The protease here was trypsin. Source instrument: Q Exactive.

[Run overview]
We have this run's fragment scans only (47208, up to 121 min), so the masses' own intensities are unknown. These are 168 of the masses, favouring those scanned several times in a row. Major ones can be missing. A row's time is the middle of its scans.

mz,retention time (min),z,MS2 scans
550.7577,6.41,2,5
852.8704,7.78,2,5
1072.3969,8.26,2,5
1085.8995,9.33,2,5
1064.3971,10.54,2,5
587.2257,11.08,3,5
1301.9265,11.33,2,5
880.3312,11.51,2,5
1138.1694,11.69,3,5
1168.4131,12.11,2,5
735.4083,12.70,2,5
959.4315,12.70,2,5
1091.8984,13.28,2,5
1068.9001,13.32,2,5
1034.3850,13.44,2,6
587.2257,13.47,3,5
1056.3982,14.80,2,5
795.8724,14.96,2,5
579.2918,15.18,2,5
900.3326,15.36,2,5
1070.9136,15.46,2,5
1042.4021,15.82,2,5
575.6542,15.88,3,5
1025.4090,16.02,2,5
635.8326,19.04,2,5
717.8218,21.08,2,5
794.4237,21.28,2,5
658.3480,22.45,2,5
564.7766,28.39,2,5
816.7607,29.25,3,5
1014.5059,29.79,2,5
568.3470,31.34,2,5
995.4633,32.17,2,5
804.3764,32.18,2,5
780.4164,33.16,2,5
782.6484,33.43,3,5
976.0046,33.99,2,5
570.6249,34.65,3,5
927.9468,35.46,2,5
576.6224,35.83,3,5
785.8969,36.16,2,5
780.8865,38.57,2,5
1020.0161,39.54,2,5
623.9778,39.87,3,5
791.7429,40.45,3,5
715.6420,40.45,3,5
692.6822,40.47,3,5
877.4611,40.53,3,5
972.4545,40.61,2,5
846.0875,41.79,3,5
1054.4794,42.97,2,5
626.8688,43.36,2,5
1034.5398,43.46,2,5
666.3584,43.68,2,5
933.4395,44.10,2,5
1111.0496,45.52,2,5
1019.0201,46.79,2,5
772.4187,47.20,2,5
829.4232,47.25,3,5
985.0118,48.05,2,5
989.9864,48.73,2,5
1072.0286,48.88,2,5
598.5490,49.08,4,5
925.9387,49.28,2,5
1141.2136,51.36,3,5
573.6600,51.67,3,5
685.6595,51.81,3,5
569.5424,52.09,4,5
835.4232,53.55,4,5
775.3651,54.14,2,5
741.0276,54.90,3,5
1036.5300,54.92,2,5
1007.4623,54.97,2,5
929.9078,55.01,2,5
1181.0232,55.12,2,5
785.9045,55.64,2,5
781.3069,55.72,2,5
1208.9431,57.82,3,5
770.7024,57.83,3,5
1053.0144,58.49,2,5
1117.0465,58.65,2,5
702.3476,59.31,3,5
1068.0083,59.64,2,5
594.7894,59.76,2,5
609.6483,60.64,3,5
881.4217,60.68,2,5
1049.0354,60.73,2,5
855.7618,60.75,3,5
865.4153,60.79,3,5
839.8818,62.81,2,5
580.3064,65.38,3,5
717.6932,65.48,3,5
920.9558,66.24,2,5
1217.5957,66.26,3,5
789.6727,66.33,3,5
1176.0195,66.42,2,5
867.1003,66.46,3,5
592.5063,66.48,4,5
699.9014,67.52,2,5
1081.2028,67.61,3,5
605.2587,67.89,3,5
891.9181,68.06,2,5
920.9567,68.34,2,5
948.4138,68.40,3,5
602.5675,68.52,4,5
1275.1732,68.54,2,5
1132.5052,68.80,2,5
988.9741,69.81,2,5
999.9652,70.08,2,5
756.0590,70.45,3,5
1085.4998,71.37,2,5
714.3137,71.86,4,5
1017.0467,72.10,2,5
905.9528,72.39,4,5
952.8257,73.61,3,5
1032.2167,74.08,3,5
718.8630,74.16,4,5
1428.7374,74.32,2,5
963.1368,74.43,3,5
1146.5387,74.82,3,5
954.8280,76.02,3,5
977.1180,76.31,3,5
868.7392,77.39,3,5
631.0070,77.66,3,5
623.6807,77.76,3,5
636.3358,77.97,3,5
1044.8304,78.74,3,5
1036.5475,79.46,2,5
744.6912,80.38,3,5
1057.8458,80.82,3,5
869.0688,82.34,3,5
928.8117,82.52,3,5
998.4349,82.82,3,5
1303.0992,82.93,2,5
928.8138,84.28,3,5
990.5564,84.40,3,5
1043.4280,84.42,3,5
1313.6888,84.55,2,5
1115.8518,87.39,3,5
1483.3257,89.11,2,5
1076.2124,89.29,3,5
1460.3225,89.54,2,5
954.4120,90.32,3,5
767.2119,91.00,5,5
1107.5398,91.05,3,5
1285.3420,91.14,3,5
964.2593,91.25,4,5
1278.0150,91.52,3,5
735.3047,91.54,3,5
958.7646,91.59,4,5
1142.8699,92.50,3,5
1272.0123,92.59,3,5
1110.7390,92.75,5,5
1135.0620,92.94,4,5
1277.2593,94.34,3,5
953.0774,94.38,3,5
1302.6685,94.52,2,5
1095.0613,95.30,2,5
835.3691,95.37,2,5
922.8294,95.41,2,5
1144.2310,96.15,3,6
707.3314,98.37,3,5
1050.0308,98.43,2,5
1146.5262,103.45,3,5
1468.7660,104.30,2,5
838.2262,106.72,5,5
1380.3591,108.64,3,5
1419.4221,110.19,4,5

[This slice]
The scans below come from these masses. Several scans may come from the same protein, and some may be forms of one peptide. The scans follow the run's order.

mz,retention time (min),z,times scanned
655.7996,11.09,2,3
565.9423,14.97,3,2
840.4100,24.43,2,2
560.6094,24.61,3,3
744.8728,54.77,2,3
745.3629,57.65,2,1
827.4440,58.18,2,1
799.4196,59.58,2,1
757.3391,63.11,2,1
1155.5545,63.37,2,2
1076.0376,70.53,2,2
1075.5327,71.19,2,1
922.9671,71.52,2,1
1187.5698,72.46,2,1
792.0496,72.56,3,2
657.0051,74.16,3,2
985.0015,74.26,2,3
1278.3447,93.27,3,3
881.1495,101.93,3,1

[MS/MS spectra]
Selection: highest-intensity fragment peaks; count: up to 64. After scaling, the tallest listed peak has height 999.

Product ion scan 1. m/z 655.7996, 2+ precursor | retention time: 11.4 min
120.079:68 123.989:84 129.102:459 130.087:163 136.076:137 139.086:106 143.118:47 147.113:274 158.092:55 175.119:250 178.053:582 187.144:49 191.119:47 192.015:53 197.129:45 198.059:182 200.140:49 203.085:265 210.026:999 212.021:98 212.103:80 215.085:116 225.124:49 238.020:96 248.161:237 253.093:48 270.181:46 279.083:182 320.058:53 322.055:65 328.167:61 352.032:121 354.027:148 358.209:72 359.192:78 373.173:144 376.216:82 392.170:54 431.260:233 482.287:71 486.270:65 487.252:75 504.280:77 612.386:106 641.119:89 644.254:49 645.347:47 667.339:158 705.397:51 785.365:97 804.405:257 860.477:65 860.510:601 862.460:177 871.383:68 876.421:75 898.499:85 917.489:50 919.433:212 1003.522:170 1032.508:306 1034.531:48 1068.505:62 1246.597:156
Labelled peaks: 129.102 (y1-H2O), 1032.508 (y8), 147.113 (y1), 804.405 (y6), 248.161 (y2), 919.433 (y7), 279.083 (b2), 130.087 (y1-NH3), 667.339 (y5), 136.076 (immonium Y), 215.085 (b2-CH4SO), 376.216 (y3), 359.192 (y3-NH3), 504.280 (y4), 487.252 (y4-NH3), 358.209 (y3-H2O), 871.383 (b7-CH4SO), 486.270 (y4-H2O), 328.167 (b3-CH4SO), 392.170 (b3), 644.254 (b5)
Peptide call: M[Oxidation]MLDHYQQTK
Assignment confidence: 60%
Lower-ranked matches: MM[Oxidation]LDHYQQTK [35%]
Too few site-determining ions to place the modification firmly.

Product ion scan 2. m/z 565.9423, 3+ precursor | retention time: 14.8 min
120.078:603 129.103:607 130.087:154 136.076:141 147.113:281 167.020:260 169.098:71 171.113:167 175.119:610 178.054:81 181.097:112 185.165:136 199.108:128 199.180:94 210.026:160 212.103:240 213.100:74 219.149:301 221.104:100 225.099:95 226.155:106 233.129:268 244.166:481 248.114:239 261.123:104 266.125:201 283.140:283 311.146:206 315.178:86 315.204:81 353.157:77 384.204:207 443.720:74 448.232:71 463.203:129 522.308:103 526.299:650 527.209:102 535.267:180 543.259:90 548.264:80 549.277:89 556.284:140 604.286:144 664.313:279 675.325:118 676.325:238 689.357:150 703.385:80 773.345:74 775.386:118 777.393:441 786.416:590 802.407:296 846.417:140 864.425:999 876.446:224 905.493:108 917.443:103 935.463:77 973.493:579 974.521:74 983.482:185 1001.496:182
Labelled peaks: 526.299 (y5), 129.103 (y1-H2O), 786.416 (y7), 244.166 (y2), 219.149 (a2), 283.140 (PNA internal), 147.113 (y1), 384.204 (b3), 266.125 (b4^2), 130.087 (y1-NH3), 689.357 (y6), 136.076 (immonium Y), 226.155 (y2-H2O), 543.259 (PYPNA internal), 315.204 (y3), 773.345 (b7)
Peptide call: FVHM[Oxidation]GANHPYPNAPK
Assignment confidence: 99%

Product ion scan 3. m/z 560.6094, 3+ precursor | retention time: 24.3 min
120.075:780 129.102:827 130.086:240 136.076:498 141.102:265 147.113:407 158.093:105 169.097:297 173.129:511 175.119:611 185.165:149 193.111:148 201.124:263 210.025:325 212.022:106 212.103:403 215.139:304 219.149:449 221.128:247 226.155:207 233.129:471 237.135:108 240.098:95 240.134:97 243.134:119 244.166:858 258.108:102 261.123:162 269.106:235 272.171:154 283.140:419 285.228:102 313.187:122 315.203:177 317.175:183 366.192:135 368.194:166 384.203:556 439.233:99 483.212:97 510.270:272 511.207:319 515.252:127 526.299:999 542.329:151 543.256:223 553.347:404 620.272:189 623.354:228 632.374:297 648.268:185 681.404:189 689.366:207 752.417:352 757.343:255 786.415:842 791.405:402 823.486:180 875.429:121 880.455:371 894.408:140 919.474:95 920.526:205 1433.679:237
Compared with scan 2, the neutral mass is about 16.00 Da lighter. Shared peaks include that scan's b3, y1, y2, y3, y5, y6 and y7. Shifted by that mass: that scan's b7 to 757.343.
Labelled peaks: 526.299 (y5), 244.166 (y2), 786.415 (y7), 129.102 (y1-H2O), 384.203 (b3), 136.076 (immonium Y), 219.149 (a2), 283.140 (PNA internal), 147.113 (y1), 757.343 (b7), 130.086 (y1-NH3), 1433.679 (y13), 543.256 (PYPNA internal), 689.366 (y6), 226.155 (y2-H2O), 315.203 (y3), 894.408 (b8), 366.192 (b3-H2O), 515.252 (b4)
Peptide call: FVHMGANHPYPNAPK
Assignment confidence: 99%

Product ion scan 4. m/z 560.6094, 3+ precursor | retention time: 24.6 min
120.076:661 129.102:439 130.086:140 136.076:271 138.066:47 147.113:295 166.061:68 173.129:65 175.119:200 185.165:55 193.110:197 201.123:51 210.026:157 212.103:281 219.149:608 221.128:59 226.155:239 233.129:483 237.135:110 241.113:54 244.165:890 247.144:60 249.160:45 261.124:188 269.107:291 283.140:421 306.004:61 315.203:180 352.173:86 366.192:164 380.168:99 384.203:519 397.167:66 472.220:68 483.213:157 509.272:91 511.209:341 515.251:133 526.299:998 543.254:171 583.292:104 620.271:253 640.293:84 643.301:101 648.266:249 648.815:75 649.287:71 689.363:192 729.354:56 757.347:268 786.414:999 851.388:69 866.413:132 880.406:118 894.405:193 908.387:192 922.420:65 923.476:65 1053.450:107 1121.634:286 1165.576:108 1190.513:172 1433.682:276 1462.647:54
Same precursor as scan 3 and at about the same time. Recurring here: that scan's b8, y1, y2, y3, y5, y6, y7 and y13.
Labelled peaks: 786.414 (y7), 526.299 (y5), 244.165 (y2), 219.149 (a2), 384.203 (b3), 233.129 (PY-CO internal), 129.102 (y1-H2O), 283.140 (PNA internal), 147.113 (y1), 269.107 (HM internal), 212.103 (PN internal), 1433.682 (y13), 136.076 (immonium Y), 757.347 (b7), 226.155 (y2-H2O), 894.405 (b8), 689.363 (y6), 261.124 (PY internal), 315.203 (y3), 543.254 (PYPNA internal), 366.192 (b3-H2O), 130.086 (y1-NH3), 866.413 (a8), 237.135 (VH internal), 1165.576 (y11), 583.292 (y11^2), 643.301 (b6), 380.168 (GANH internal), 509.272 (y5-NH3), 640.293 (y12-NH3^2), 648.815 (y12^2), 472.220 (PYPN internal), 397.167 (HMGA internal), 923.476 (y8), 247.144 (b2), 729.354 (a7), 241.113 (HM-CO internal)
Peptide call: FVHMGANHPYPNAPK
Assignment confidence: 99%

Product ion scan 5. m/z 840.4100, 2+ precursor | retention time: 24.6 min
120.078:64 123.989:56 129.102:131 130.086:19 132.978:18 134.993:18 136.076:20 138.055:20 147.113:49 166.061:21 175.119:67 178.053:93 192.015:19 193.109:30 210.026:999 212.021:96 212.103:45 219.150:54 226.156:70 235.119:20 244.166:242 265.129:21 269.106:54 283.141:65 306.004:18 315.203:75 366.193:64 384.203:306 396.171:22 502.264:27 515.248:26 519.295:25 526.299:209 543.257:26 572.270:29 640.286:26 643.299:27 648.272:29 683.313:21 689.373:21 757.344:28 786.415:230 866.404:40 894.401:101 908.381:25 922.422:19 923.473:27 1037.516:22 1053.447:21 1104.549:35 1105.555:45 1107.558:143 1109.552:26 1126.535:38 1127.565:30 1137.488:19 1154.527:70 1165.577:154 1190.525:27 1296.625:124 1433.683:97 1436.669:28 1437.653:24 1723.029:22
The same neutral mass as scan 3, at another charge and at about the same time. The peaks in common include that scan's b8, y1, y2, y3, y5, y6, y7 and y13.
Labelled peaks: 384.203 (b3), 244.166 (y2), 786.415 (y7), 526.299 (y5), 1165.577 (y11), 129.102 (y1-H2O), 1296.625 (y12), 894.401 (b8), 1433.683 (y13), 315.203 (y3), 1154.527 (b10), 226.156 (y2-H2O), 283.141 (PNA internal), 120.078 (immonium F), 366.193 (b3-H2O), 269.106 (HM internal), 219.150 (a2), 147.113 (y1), 212.103 (PN internal), 572.270 (b5), 1436.669 (b13), 757.344 (b7), 923.473 (y8), 643.299 (b6), 543.257 (PYPNA internal), 515.248 (b4), 1037.516 (y9), 683.313 (b12^2), 689.373 (y6), 136.076 (immonium Y), 235.119 (HP internal), 130.086 (y1-NH3), 1137.488 (b10-NH3)
Peptide call: FVHMGANHPYPNAPK
Assignment confidence: 99%

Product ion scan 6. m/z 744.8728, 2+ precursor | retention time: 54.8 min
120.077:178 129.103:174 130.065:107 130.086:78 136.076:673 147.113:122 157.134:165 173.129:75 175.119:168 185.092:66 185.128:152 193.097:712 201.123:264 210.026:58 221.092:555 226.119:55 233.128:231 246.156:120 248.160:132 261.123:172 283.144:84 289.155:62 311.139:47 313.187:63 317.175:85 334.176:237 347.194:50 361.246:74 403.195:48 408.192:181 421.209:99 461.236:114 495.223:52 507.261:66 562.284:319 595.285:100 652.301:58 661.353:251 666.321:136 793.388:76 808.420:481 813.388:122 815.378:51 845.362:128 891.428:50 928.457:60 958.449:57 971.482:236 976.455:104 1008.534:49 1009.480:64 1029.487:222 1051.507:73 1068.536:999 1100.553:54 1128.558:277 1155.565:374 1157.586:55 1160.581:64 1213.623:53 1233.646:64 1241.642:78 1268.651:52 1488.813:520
Labelled peaks: 1068.536 (y9), 193.097 (a2), 136.076 (immonium Y), 221.092 (b2), 808.420 (y7), 1155.565 (y10), 562.284 (y5), 201.123 (LS internal), 661.353 (y6), 334.176 (b3), 971.482 (y8), 233.128 (PY-CO internal), 408.192 (PYF internal), 129.103 (y1-H2O), 261.123 (PY internal), 147.113 (y1), 461.236 (y4), 421.209 (b4), 283.144 (YF-CO internal), 130.086 (y1-NH3), 173.129 (LS-CO internal), 1051.507 (y9-NH3), 507.261 (PYFV internal), 185.092 (SP internal), 1268.651 (y11), 495.223 (SPYF internal), 347.194 (y3), 403.195 (b4-H2O), 311.139 (YF internal)
Peptide call: GYLSPYFVTNAEK
Assignment confidence: 99%

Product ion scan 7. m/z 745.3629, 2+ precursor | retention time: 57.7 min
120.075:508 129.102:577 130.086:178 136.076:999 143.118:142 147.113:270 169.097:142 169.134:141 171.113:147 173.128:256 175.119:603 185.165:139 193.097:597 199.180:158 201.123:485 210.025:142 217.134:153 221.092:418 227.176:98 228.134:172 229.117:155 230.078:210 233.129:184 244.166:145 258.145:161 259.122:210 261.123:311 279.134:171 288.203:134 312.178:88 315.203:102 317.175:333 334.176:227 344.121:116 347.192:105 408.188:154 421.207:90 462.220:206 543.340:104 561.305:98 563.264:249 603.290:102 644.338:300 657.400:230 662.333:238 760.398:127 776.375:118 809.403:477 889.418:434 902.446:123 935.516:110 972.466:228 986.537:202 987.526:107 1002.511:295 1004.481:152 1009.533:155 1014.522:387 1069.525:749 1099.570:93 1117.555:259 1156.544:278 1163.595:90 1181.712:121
Relative to scan 6, the neutral mass is about 0.98 Da heavier. Recurring here: that scan's b2, b3, b4, y1 and y3. Shifted by that mass: scan 6's y4 to 462.220, y5 to 563.264, y6 to 662.333, y7 to 809.403, y8 to 972.466.
Labelled peaks: 136.076 (immonium Y), 1069.525 (y9), 193.097 (a2), 129.102 (y1-H2O), 809.403 (y7), 221.092 (b2), 1156.544 (y10), 147.113 (y1), 563.264 (y5), 662.333 (y6), 972.466 (y8), 334.176 (b3), 462.220 (y4), 130.086 (y1-NH3), 258.145 (y2-H2O), 408.188 (PYF internal), 347.192 (y3), 421.207 (b4)
Peptide call: GYLSPYFVTN[Deamidated]AEK
Assignment confidence: 99%

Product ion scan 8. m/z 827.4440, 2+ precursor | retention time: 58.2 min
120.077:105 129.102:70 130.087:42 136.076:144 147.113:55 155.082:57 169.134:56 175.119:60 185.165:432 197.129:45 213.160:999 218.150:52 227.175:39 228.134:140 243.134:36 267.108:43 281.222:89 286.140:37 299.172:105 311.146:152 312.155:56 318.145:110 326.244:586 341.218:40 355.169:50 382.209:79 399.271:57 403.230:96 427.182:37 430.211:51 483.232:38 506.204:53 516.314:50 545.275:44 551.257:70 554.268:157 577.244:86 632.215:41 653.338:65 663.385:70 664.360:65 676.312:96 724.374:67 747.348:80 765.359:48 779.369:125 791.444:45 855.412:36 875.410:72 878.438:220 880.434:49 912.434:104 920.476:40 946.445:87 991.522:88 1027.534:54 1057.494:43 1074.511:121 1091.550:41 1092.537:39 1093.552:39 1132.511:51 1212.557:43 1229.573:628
Labelled peaks: 213.160 (b2), 1229.573 (y12), 326.244 (b3), 185.165 (a2), 554.268 (y5), 136.076 (immonium Y), 318.145 (PGY internal), 299.172 (VAQ internal), 912.434 (y9), 577.244 (PGYGMA internal), 724.374 (y7), 653.338 (y6), 155.082 (PG internal), 169.134 (VP-CO internal), 506.204 (PGYGM internal), 1132.511 (y11), 355.169 (y3), 197.129 (VP internal), 267.108 (y2-NH3), 1212.557 (y12-NH3), 227.175 (II internal), 483.232 (y4), 855.412 (y8)
Peptide call: VIIVPGYGMAVAQAQH
Assignment confidence: 99%

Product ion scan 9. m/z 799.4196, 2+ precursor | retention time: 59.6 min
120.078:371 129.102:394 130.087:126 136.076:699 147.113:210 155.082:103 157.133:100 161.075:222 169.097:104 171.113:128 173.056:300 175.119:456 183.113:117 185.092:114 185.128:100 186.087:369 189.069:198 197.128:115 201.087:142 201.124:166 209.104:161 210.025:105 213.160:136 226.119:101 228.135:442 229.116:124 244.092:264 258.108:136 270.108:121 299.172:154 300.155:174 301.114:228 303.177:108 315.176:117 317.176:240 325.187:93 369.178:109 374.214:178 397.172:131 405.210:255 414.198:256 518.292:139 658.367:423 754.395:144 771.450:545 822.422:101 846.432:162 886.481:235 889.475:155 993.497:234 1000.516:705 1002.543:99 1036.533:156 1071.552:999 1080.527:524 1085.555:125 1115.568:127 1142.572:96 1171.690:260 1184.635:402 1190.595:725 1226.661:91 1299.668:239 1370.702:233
Labelled peaks: 1071.552 (y10), 1000.516 (y9), 771.450 (y7), 175.119 (y1), 228.135 (b2), 658.367 (y6), 1184.635 (y11), 414.198 (b4), 1299.668 (y12), 886.481 (y8), 1370.702 (y13), 301.114 (NAD internal), 374.214 (y3), 300.155 (ADL internal), 299.172 (b3), 397.172 (b4-NH3), 303.177 (y2)
Peptide call: INADLANDLGNLAQR
Assignment confidence: 99%

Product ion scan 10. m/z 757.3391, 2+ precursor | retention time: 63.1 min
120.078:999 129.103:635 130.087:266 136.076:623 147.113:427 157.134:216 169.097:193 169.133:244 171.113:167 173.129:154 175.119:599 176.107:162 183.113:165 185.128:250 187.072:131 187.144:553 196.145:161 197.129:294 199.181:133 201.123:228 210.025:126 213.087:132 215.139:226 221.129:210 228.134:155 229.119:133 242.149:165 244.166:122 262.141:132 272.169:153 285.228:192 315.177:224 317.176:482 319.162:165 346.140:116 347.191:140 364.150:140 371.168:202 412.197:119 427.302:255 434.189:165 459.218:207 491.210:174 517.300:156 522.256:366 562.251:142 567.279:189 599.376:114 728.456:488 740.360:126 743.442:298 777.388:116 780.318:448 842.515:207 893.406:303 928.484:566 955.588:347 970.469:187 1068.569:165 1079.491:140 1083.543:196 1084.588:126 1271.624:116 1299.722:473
Labelled peaks: 129.103 (y1-H2O), 780.318 (y8), 147.113 (y1), 893.406 (y9), 130.087 (y1-NH3), 221.129 (a2), 491.210 (y5), 434.189 (y4), 319.162 (y3), 562.251 (y6), 364.150 (b3), 1079.491 (y10), 262.141 (y2), 346.140 (b3-H2O)
Peptide call: FTDAWLSMAGN[Deamidated]GDK
Assignment confidence: 99%

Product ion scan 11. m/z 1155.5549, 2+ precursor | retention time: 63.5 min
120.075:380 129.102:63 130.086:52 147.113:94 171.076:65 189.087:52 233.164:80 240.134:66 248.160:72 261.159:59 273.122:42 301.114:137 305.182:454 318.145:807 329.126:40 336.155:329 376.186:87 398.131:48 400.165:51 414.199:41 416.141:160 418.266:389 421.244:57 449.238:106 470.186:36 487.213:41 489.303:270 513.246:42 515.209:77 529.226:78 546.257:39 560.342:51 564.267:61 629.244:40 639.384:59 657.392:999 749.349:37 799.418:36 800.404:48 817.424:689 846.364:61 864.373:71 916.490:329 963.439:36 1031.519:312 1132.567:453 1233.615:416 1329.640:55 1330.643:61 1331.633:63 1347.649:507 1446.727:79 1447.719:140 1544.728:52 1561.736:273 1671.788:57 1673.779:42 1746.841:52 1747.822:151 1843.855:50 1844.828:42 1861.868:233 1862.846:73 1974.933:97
Labelled peaks: 318.145 (b2), 1031.519 (y10), 1861.868 (y17-H2O), 1747.822 (y16-NH3), 1447.719 (y13), 1974.933 (y18-H2O), 147.113 (y1), 529.226 (b4-NH3), 1862.846 (y17-NH3), 129.102 (y1-H2O), 846.364 (b7-NH3), 130.086 (y1-NH3), 1746.841 (y16-H2O), 414.199 (b3-NH3), 546.257 (b4)
Peptide call: [Acetyl]-M[Oxidation]KIDSETMERAADQASDLLK
Assignment confidence: 35%

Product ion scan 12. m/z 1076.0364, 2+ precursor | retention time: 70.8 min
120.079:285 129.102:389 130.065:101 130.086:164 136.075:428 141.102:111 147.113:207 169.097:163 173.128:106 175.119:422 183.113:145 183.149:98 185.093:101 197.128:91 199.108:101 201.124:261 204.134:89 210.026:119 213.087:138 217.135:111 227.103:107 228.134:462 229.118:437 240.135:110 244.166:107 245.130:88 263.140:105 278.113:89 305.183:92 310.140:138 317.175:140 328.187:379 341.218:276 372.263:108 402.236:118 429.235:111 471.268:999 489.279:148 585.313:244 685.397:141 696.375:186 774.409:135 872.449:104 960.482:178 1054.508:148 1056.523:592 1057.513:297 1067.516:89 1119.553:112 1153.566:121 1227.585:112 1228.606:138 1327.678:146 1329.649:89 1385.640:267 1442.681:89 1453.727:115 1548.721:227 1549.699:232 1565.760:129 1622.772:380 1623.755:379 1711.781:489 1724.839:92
Labelled peaks: 471.268 (y4-H2O), 229.118 (b2), 136.075 (immonium Y), 175.119 (y1), 1622.772 (y15), 328.187 (b3), 201.124 (a2), 489.279 (y4), 774.409 (y7), 429.235 (EVVT internal)
Peptide call: VEVVTPEDYTGSVIGDLNSR selected as M+1
Assignment confidence: 60%

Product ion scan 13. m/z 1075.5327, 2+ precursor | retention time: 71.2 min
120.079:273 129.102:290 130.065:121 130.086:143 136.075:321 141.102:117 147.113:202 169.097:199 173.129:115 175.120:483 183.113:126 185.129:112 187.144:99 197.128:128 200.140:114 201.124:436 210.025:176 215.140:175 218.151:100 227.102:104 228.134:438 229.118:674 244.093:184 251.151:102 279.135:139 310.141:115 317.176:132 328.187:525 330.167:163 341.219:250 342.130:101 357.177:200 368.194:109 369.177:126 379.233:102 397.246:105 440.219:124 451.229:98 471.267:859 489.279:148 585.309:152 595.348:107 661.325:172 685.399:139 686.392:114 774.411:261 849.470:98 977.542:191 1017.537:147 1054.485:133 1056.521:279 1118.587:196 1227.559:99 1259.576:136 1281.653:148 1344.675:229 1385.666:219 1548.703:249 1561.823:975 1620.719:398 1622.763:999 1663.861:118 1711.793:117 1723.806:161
Labelled peaks: 1622.763 (y15), 471.267 (y4-H2O), 229.118 (b2), 328.187 (b3), 175.120 (y1), 201.124 (a2), 136.075 (immonium Y), 774.411 (y7), 1118.587 (y11), 661.325 (y6), 1723.806 (y16), 1281.653 (y12), 489.279 (y4), 1017.537 (y10), 1259.576 (b12-H2O), 397.246 (VVTP internal), 342.130 (PED internal)
Peptide call: VEVVTPEDYTGSVIGDLNSR
Assignment confidence: 99%

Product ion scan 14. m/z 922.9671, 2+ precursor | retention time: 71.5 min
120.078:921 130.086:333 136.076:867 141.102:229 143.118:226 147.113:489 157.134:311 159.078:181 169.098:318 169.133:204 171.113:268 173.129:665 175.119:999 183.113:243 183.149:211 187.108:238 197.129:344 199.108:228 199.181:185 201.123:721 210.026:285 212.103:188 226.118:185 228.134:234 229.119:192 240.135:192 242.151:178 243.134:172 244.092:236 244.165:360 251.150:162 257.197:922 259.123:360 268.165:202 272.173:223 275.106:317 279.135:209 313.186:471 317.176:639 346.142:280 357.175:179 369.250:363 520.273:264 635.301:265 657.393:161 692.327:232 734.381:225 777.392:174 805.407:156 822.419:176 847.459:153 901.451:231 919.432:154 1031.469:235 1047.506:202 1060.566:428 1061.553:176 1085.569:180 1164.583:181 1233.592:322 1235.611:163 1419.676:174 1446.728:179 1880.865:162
Labelled peaks: 201.123 (y2-NH3), 147.113 (y1), 313.186 (b3), 130.086 (y1-NH3), 1233.592 (y12), 157.134 (a2), 635.301 (y7), 520.273 (y6), 244.092 (GDA internal), 692.327 (y8), 901.451 (y10-H2O), 1047.506 (y11), 357.175 (IGDA internal), 1419.676 (y13), 805.407 (y9), 919.432 (y10)
Peptide call: LAQLWWQNIGDASSGAK
Assignment confidence: 99%

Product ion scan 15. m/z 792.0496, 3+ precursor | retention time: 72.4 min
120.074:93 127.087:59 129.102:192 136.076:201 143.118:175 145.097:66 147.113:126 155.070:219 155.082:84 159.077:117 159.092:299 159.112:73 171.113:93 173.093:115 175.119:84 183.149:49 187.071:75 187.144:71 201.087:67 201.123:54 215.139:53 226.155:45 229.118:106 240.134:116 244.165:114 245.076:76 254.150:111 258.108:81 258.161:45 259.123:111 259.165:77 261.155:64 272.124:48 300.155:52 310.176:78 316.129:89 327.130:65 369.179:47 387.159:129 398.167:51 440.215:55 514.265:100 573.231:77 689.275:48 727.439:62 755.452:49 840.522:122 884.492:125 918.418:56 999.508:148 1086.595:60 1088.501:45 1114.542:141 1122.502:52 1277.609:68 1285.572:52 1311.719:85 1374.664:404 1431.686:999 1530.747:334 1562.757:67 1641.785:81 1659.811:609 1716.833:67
Labelled peaks: 1431.686 (y12), 1374.664 (y11), 1530.747 (y13), 159.092 (immonium W), 136.076 (immonium Y), 129.102 (y1-H2O), 143.118 (LG-CO internal), 999.508 (y8), 1114.542 (y9), 147.113 (y1), 884.492 (y7), 159.077 (b2), 173.093 (AE-CO internal), 244.165 (a3), 254.150 (b3-H2O), 229.118 (ID internal), 514.265 (y4), 171.113 (LG internal), 316.129 (EW internal), 155.082 (GP internal), 258.108 (DAA internal), 310.176 (y2), 245.076 (DE internal), 187.071 (DA internal), 187.144 (TI-CO internal), 1277.609 (y10), 201.087 (AE internal), 1716.833 (y14), 127.087 (GP-CO internal), 440.215 (b5-H2O), 201.123 (ID-CO internal), 215.139 (TI internal), 300.155 (IDA internal), 755.452 (y6), 272.124 (AAE internal), 369.179 (b4-H2O)
Peptide call: GTIDAAEWVGPYDDEKLGFYK
Assignment confidence: 99%

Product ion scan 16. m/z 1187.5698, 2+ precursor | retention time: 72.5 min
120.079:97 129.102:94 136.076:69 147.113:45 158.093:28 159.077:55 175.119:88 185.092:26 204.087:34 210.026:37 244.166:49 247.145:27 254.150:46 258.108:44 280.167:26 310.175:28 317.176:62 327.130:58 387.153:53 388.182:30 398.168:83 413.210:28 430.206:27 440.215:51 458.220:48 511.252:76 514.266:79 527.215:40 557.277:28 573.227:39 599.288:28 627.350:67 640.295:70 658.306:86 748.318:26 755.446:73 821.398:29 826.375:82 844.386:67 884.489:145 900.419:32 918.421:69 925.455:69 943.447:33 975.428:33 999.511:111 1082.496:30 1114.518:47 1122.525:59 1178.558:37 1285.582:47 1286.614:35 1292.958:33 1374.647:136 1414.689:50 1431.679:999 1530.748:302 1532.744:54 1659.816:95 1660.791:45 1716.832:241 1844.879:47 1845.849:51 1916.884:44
The same neutral mass as scan 15, in a different charge state and at about the same time. Recurring here: scan 15's y4, y6, y7, y8, y11, y12, y13 and y14.
Labelled peaks: 1431.679 (y12), 1530.748 (y13), 1716.832 (y14), 884.489 (y7), 1374.647 (y11), 999.511 (y8), 120.079 (immonium F), 129.102 (y1-H2O), 658.306 (b7), 826.375 (b8-H2O), 514.266 (y4), 511.252 (b6-H2O), 755.446 (y6), 640.295 (b7-H2O), 136.076 (immonium Y), 925.455 (b9-H2O), 627.350 (y5), 844.386 (b8), 159.077 (b2), 387.153 (DAAE internal), 440.215 (b5-H2O), 1845.849 (y15), 244.166 (a3), 458.220 (b5), 1114.518 (b20^2), 254.150 (b3-H2O), 147.113 (y1), 1916.884 (y16), 258.108 (DAA internal), 1178.558 (precursor-H2O^2), 943.447 (b9), 310.175 (y2), 748.318 (PYDDEK internal)
Peptide call: GTIDAAEWVGPYDDEKLGFYK
Assignment confidence: 99%

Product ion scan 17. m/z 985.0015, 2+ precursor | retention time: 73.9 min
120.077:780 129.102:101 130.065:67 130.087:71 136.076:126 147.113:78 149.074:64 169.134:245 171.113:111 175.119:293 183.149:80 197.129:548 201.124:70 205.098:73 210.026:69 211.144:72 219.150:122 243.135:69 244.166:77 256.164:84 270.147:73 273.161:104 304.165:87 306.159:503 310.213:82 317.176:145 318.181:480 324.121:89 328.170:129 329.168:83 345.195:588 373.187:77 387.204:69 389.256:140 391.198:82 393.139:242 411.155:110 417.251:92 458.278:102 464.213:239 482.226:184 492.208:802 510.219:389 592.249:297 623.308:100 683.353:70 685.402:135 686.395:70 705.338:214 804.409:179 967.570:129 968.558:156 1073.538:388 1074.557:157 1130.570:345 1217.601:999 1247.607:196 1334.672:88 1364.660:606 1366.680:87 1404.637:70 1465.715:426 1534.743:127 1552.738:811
Labelled peaks: 1217.601 (y12), 1552.738 (y15), 1364.660 (y13), 306.159 (y2), 318.181 (b3), 1465.715 (y14), 1073.538 (y10), 1130.570 (y11), 592.249 (y5), 175.119 (y1), 705.338 (y6), 804.409 (y7), 389.256 (a4), 1534.743 (y15-H2O), 171.113 (b2), 417.251 (b4), 304.165 (GFV internal), 391.198 (GFVS internal), 205.098 (GF internal), 270.147 (PTA internal)
Peptide call: IGFVSTFSGPTAVIGNDMR
Assignment confidence: 99%

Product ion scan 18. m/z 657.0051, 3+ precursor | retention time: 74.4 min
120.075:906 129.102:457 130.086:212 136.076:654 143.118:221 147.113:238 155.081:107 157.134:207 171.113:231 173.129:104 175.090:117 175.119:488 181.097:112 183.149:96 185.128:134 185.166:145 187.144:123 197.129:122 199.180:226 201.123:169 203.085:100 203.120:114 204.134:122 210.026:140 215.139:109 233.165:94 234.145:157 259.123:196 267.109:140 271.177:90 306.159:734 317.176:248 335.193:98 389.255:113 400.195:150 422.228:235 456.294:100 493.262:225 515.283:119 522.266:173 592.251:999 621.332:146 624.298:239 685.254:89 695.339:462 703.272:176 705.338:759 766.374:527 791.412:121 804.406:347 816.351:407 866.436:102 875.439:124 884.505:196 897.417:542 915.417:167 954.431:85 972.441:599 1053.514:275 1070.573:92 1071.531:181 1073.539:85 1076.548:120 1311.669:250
The same neutral mass as scan 17, in a different charge state and at about the same time. Shared peaks include that scan's b2, y1, y2, y5, y6, y7 and y10.
Labelled peaks: 592.251 (y5), 705.338 (y6), 306.159 (y2), 175.119 (y1), 804.406 (y7), 171.113 (b2), 143.118 (a2), 875.439 (y8), 1076.548 (b11-H2O), 1073.539 (y10)
Peptide call: IGFVSTFSGPTAVIGNDMR
Assignment confidence: 90%

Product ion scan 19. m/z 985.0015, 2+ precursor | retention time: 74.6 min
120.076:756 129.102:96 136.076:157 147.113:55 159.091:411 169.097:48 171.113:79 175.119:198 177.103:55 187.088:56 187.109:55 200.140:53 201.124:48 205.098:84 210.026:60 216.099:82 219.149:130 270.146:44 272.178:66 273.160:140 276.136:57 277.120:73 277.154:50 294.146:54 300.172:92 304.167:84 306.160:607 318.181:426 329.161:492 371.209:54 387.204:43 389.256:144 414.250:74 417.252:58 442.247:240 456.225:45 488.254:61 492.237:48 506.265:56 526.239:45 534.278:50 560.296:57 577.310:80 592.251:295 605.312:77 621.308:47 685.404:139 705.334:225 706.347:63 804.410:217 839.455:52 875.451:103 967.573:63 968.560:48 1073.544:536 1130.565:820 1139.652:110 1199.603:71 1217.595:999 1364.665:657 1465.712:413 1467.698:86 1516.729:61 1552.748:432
The same precursor as scan 17. Shared peaks include that scan's y6, y7, y10, y11, y12, y13, y14 and y15.
Labelled peaks: 1217.595 (y12), 1130.565 (y11), 1364.665 (y13), 306.160 (y2), 1073.544 (y10), 1552.748 (y15), 318.181 (b3), 1465.712 (y14), 592.251 (y5), 705.334 (y6), 804.410 (y7), 175.119 (y1), 389.256 (a4), 300.172 (b3-H2O), 304.167 (GFV internal), 205.098 (GF internal), 171.113 (b2), 417.252 (b4), 187.109 (VS internal), 177.103 (GF-CO internal), 169.097 (VS-H2O internal), 270.146 (PTA internal)
Peptide call: IGFVSTFSGPTAVIGNDMR
Assignment confidence: 99%

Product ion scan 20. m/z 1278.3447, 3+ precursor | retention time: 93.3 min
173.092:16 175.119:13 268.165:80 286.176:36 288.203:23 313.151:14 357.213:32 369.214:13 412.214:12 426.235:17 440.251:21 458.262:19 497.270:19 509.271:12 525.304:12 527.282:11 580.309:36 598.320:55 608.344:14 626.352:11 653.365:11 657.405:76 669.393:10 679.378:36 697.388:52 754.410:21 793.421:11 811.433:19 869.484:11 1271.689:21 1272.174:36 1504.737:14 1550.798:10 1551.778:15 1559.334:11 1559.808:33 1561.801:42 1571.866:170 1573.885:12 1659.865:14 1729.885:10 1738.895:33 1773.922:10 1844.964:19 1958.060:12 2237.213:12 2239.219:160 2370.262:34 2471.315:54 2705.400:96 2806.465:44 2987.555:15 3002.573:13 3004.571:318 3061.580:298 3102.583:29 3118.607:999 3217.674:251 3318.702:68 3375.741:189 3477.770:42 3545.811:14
Labelled peaks: 3318.702 (b33), 1561.801 (b14), 1844.964 (b17), 1659.865 (b33^2), 175.119 (y1), 1958.060 (b18)
Peptide call: ERIYALPEGDGGRFGILIYTATAGAQGTLGGLVATAPR
Assignment confidence: 45%
Lower-ranked matches: ATSADVVHGILIQGTNVNTMLVPGYISEQLMRFTR selected as M+1 [10%]
More than one peptide fits the precursor and some of the fragments.

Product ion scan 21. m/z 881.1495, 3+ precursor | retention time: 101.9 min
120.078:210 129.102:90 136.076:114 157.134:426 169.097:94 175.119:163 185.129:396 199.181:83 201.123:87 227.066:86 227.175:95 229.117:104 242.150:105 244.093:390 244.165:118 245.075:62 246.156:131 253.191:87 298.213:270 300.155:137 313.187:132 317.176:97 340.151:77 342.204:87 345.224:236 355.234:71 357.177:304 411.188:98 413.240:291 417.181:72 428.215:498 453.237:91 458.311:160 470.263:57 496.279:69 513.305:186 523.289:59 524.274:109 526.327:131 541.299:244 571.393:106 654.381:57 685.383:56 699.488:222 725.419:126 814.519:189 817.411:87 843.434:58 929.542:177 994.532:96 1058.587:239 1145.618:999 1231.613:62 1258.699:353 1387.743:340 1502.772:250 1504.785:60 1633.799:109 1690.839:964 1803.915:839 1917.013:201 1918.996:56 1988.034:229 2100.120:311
Labelled peaks: 157.134 (a2), 185.129 (b2), 1387.743 (y14), 120.078 (immonium F), 725.419 (b8), 129.102 (y1-H2O)
Peptide call: ALEAAGLVFIGPNPGAIAAMGDKIESK selected as M+1
Assignment confidence: 45%
Lower-ranked matches: DALIQPKSRAAFASLVAQGWGDAIR [15%]
More than one peptide fits the precursor and some of the fragments.

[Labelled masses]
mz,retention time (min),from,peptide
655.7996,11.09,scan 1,M[Oxidation]MLDHYQQTK (site uncertain)
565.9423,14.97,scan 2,FVHM[Oxidation]GANHPYPNAPK
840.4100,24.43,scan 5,FVHMGANHPYPNAPK
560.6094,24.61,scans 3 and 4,FVHMGANHPYPNAPK
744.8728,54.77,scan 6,GYLSPYFVTNAEK
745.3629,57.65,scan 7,GYLSPYFVTN[Deamidated]AEK
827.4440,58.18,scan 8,VIIVPGYGMAVAQAQH
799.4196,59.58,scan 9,INADLANDLGNLAQR
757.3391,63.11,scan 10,FTDAWLSMAGN[Deamidated]GDK
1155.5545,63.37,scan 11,[Acetyl]-M[Oxidation]KIDSETMERAADQASDLLK (only a guess)
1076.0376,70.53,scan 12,VEVVTPEDYTGSVIGDLNSR selected as M+1 (uncertain)
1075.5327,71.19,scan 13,VEVVTPEDYTGSVIGDLNSR
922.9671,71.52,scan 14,LAQLWWQNIGDASSGAK
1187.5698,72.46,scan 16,GTIDAAEWVGPYDDEKLGFYK
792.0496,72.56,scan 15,GTIDAAEWVGPYDDEKLGFYK
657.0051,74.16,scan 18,IGFVSTFSGPTAVIGNDMR
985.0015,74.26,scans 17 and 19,IGFVSTFSGPTAVIGNDMR
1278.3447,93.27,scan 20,ERIYALPEGDGGRFGILIYTATAGAQGTLGGLVATAPR (only a guess)
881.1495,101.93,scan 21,ALEAAGLVFIGPNPGAIAAMGDKIESK selected as M+1 (only a guess)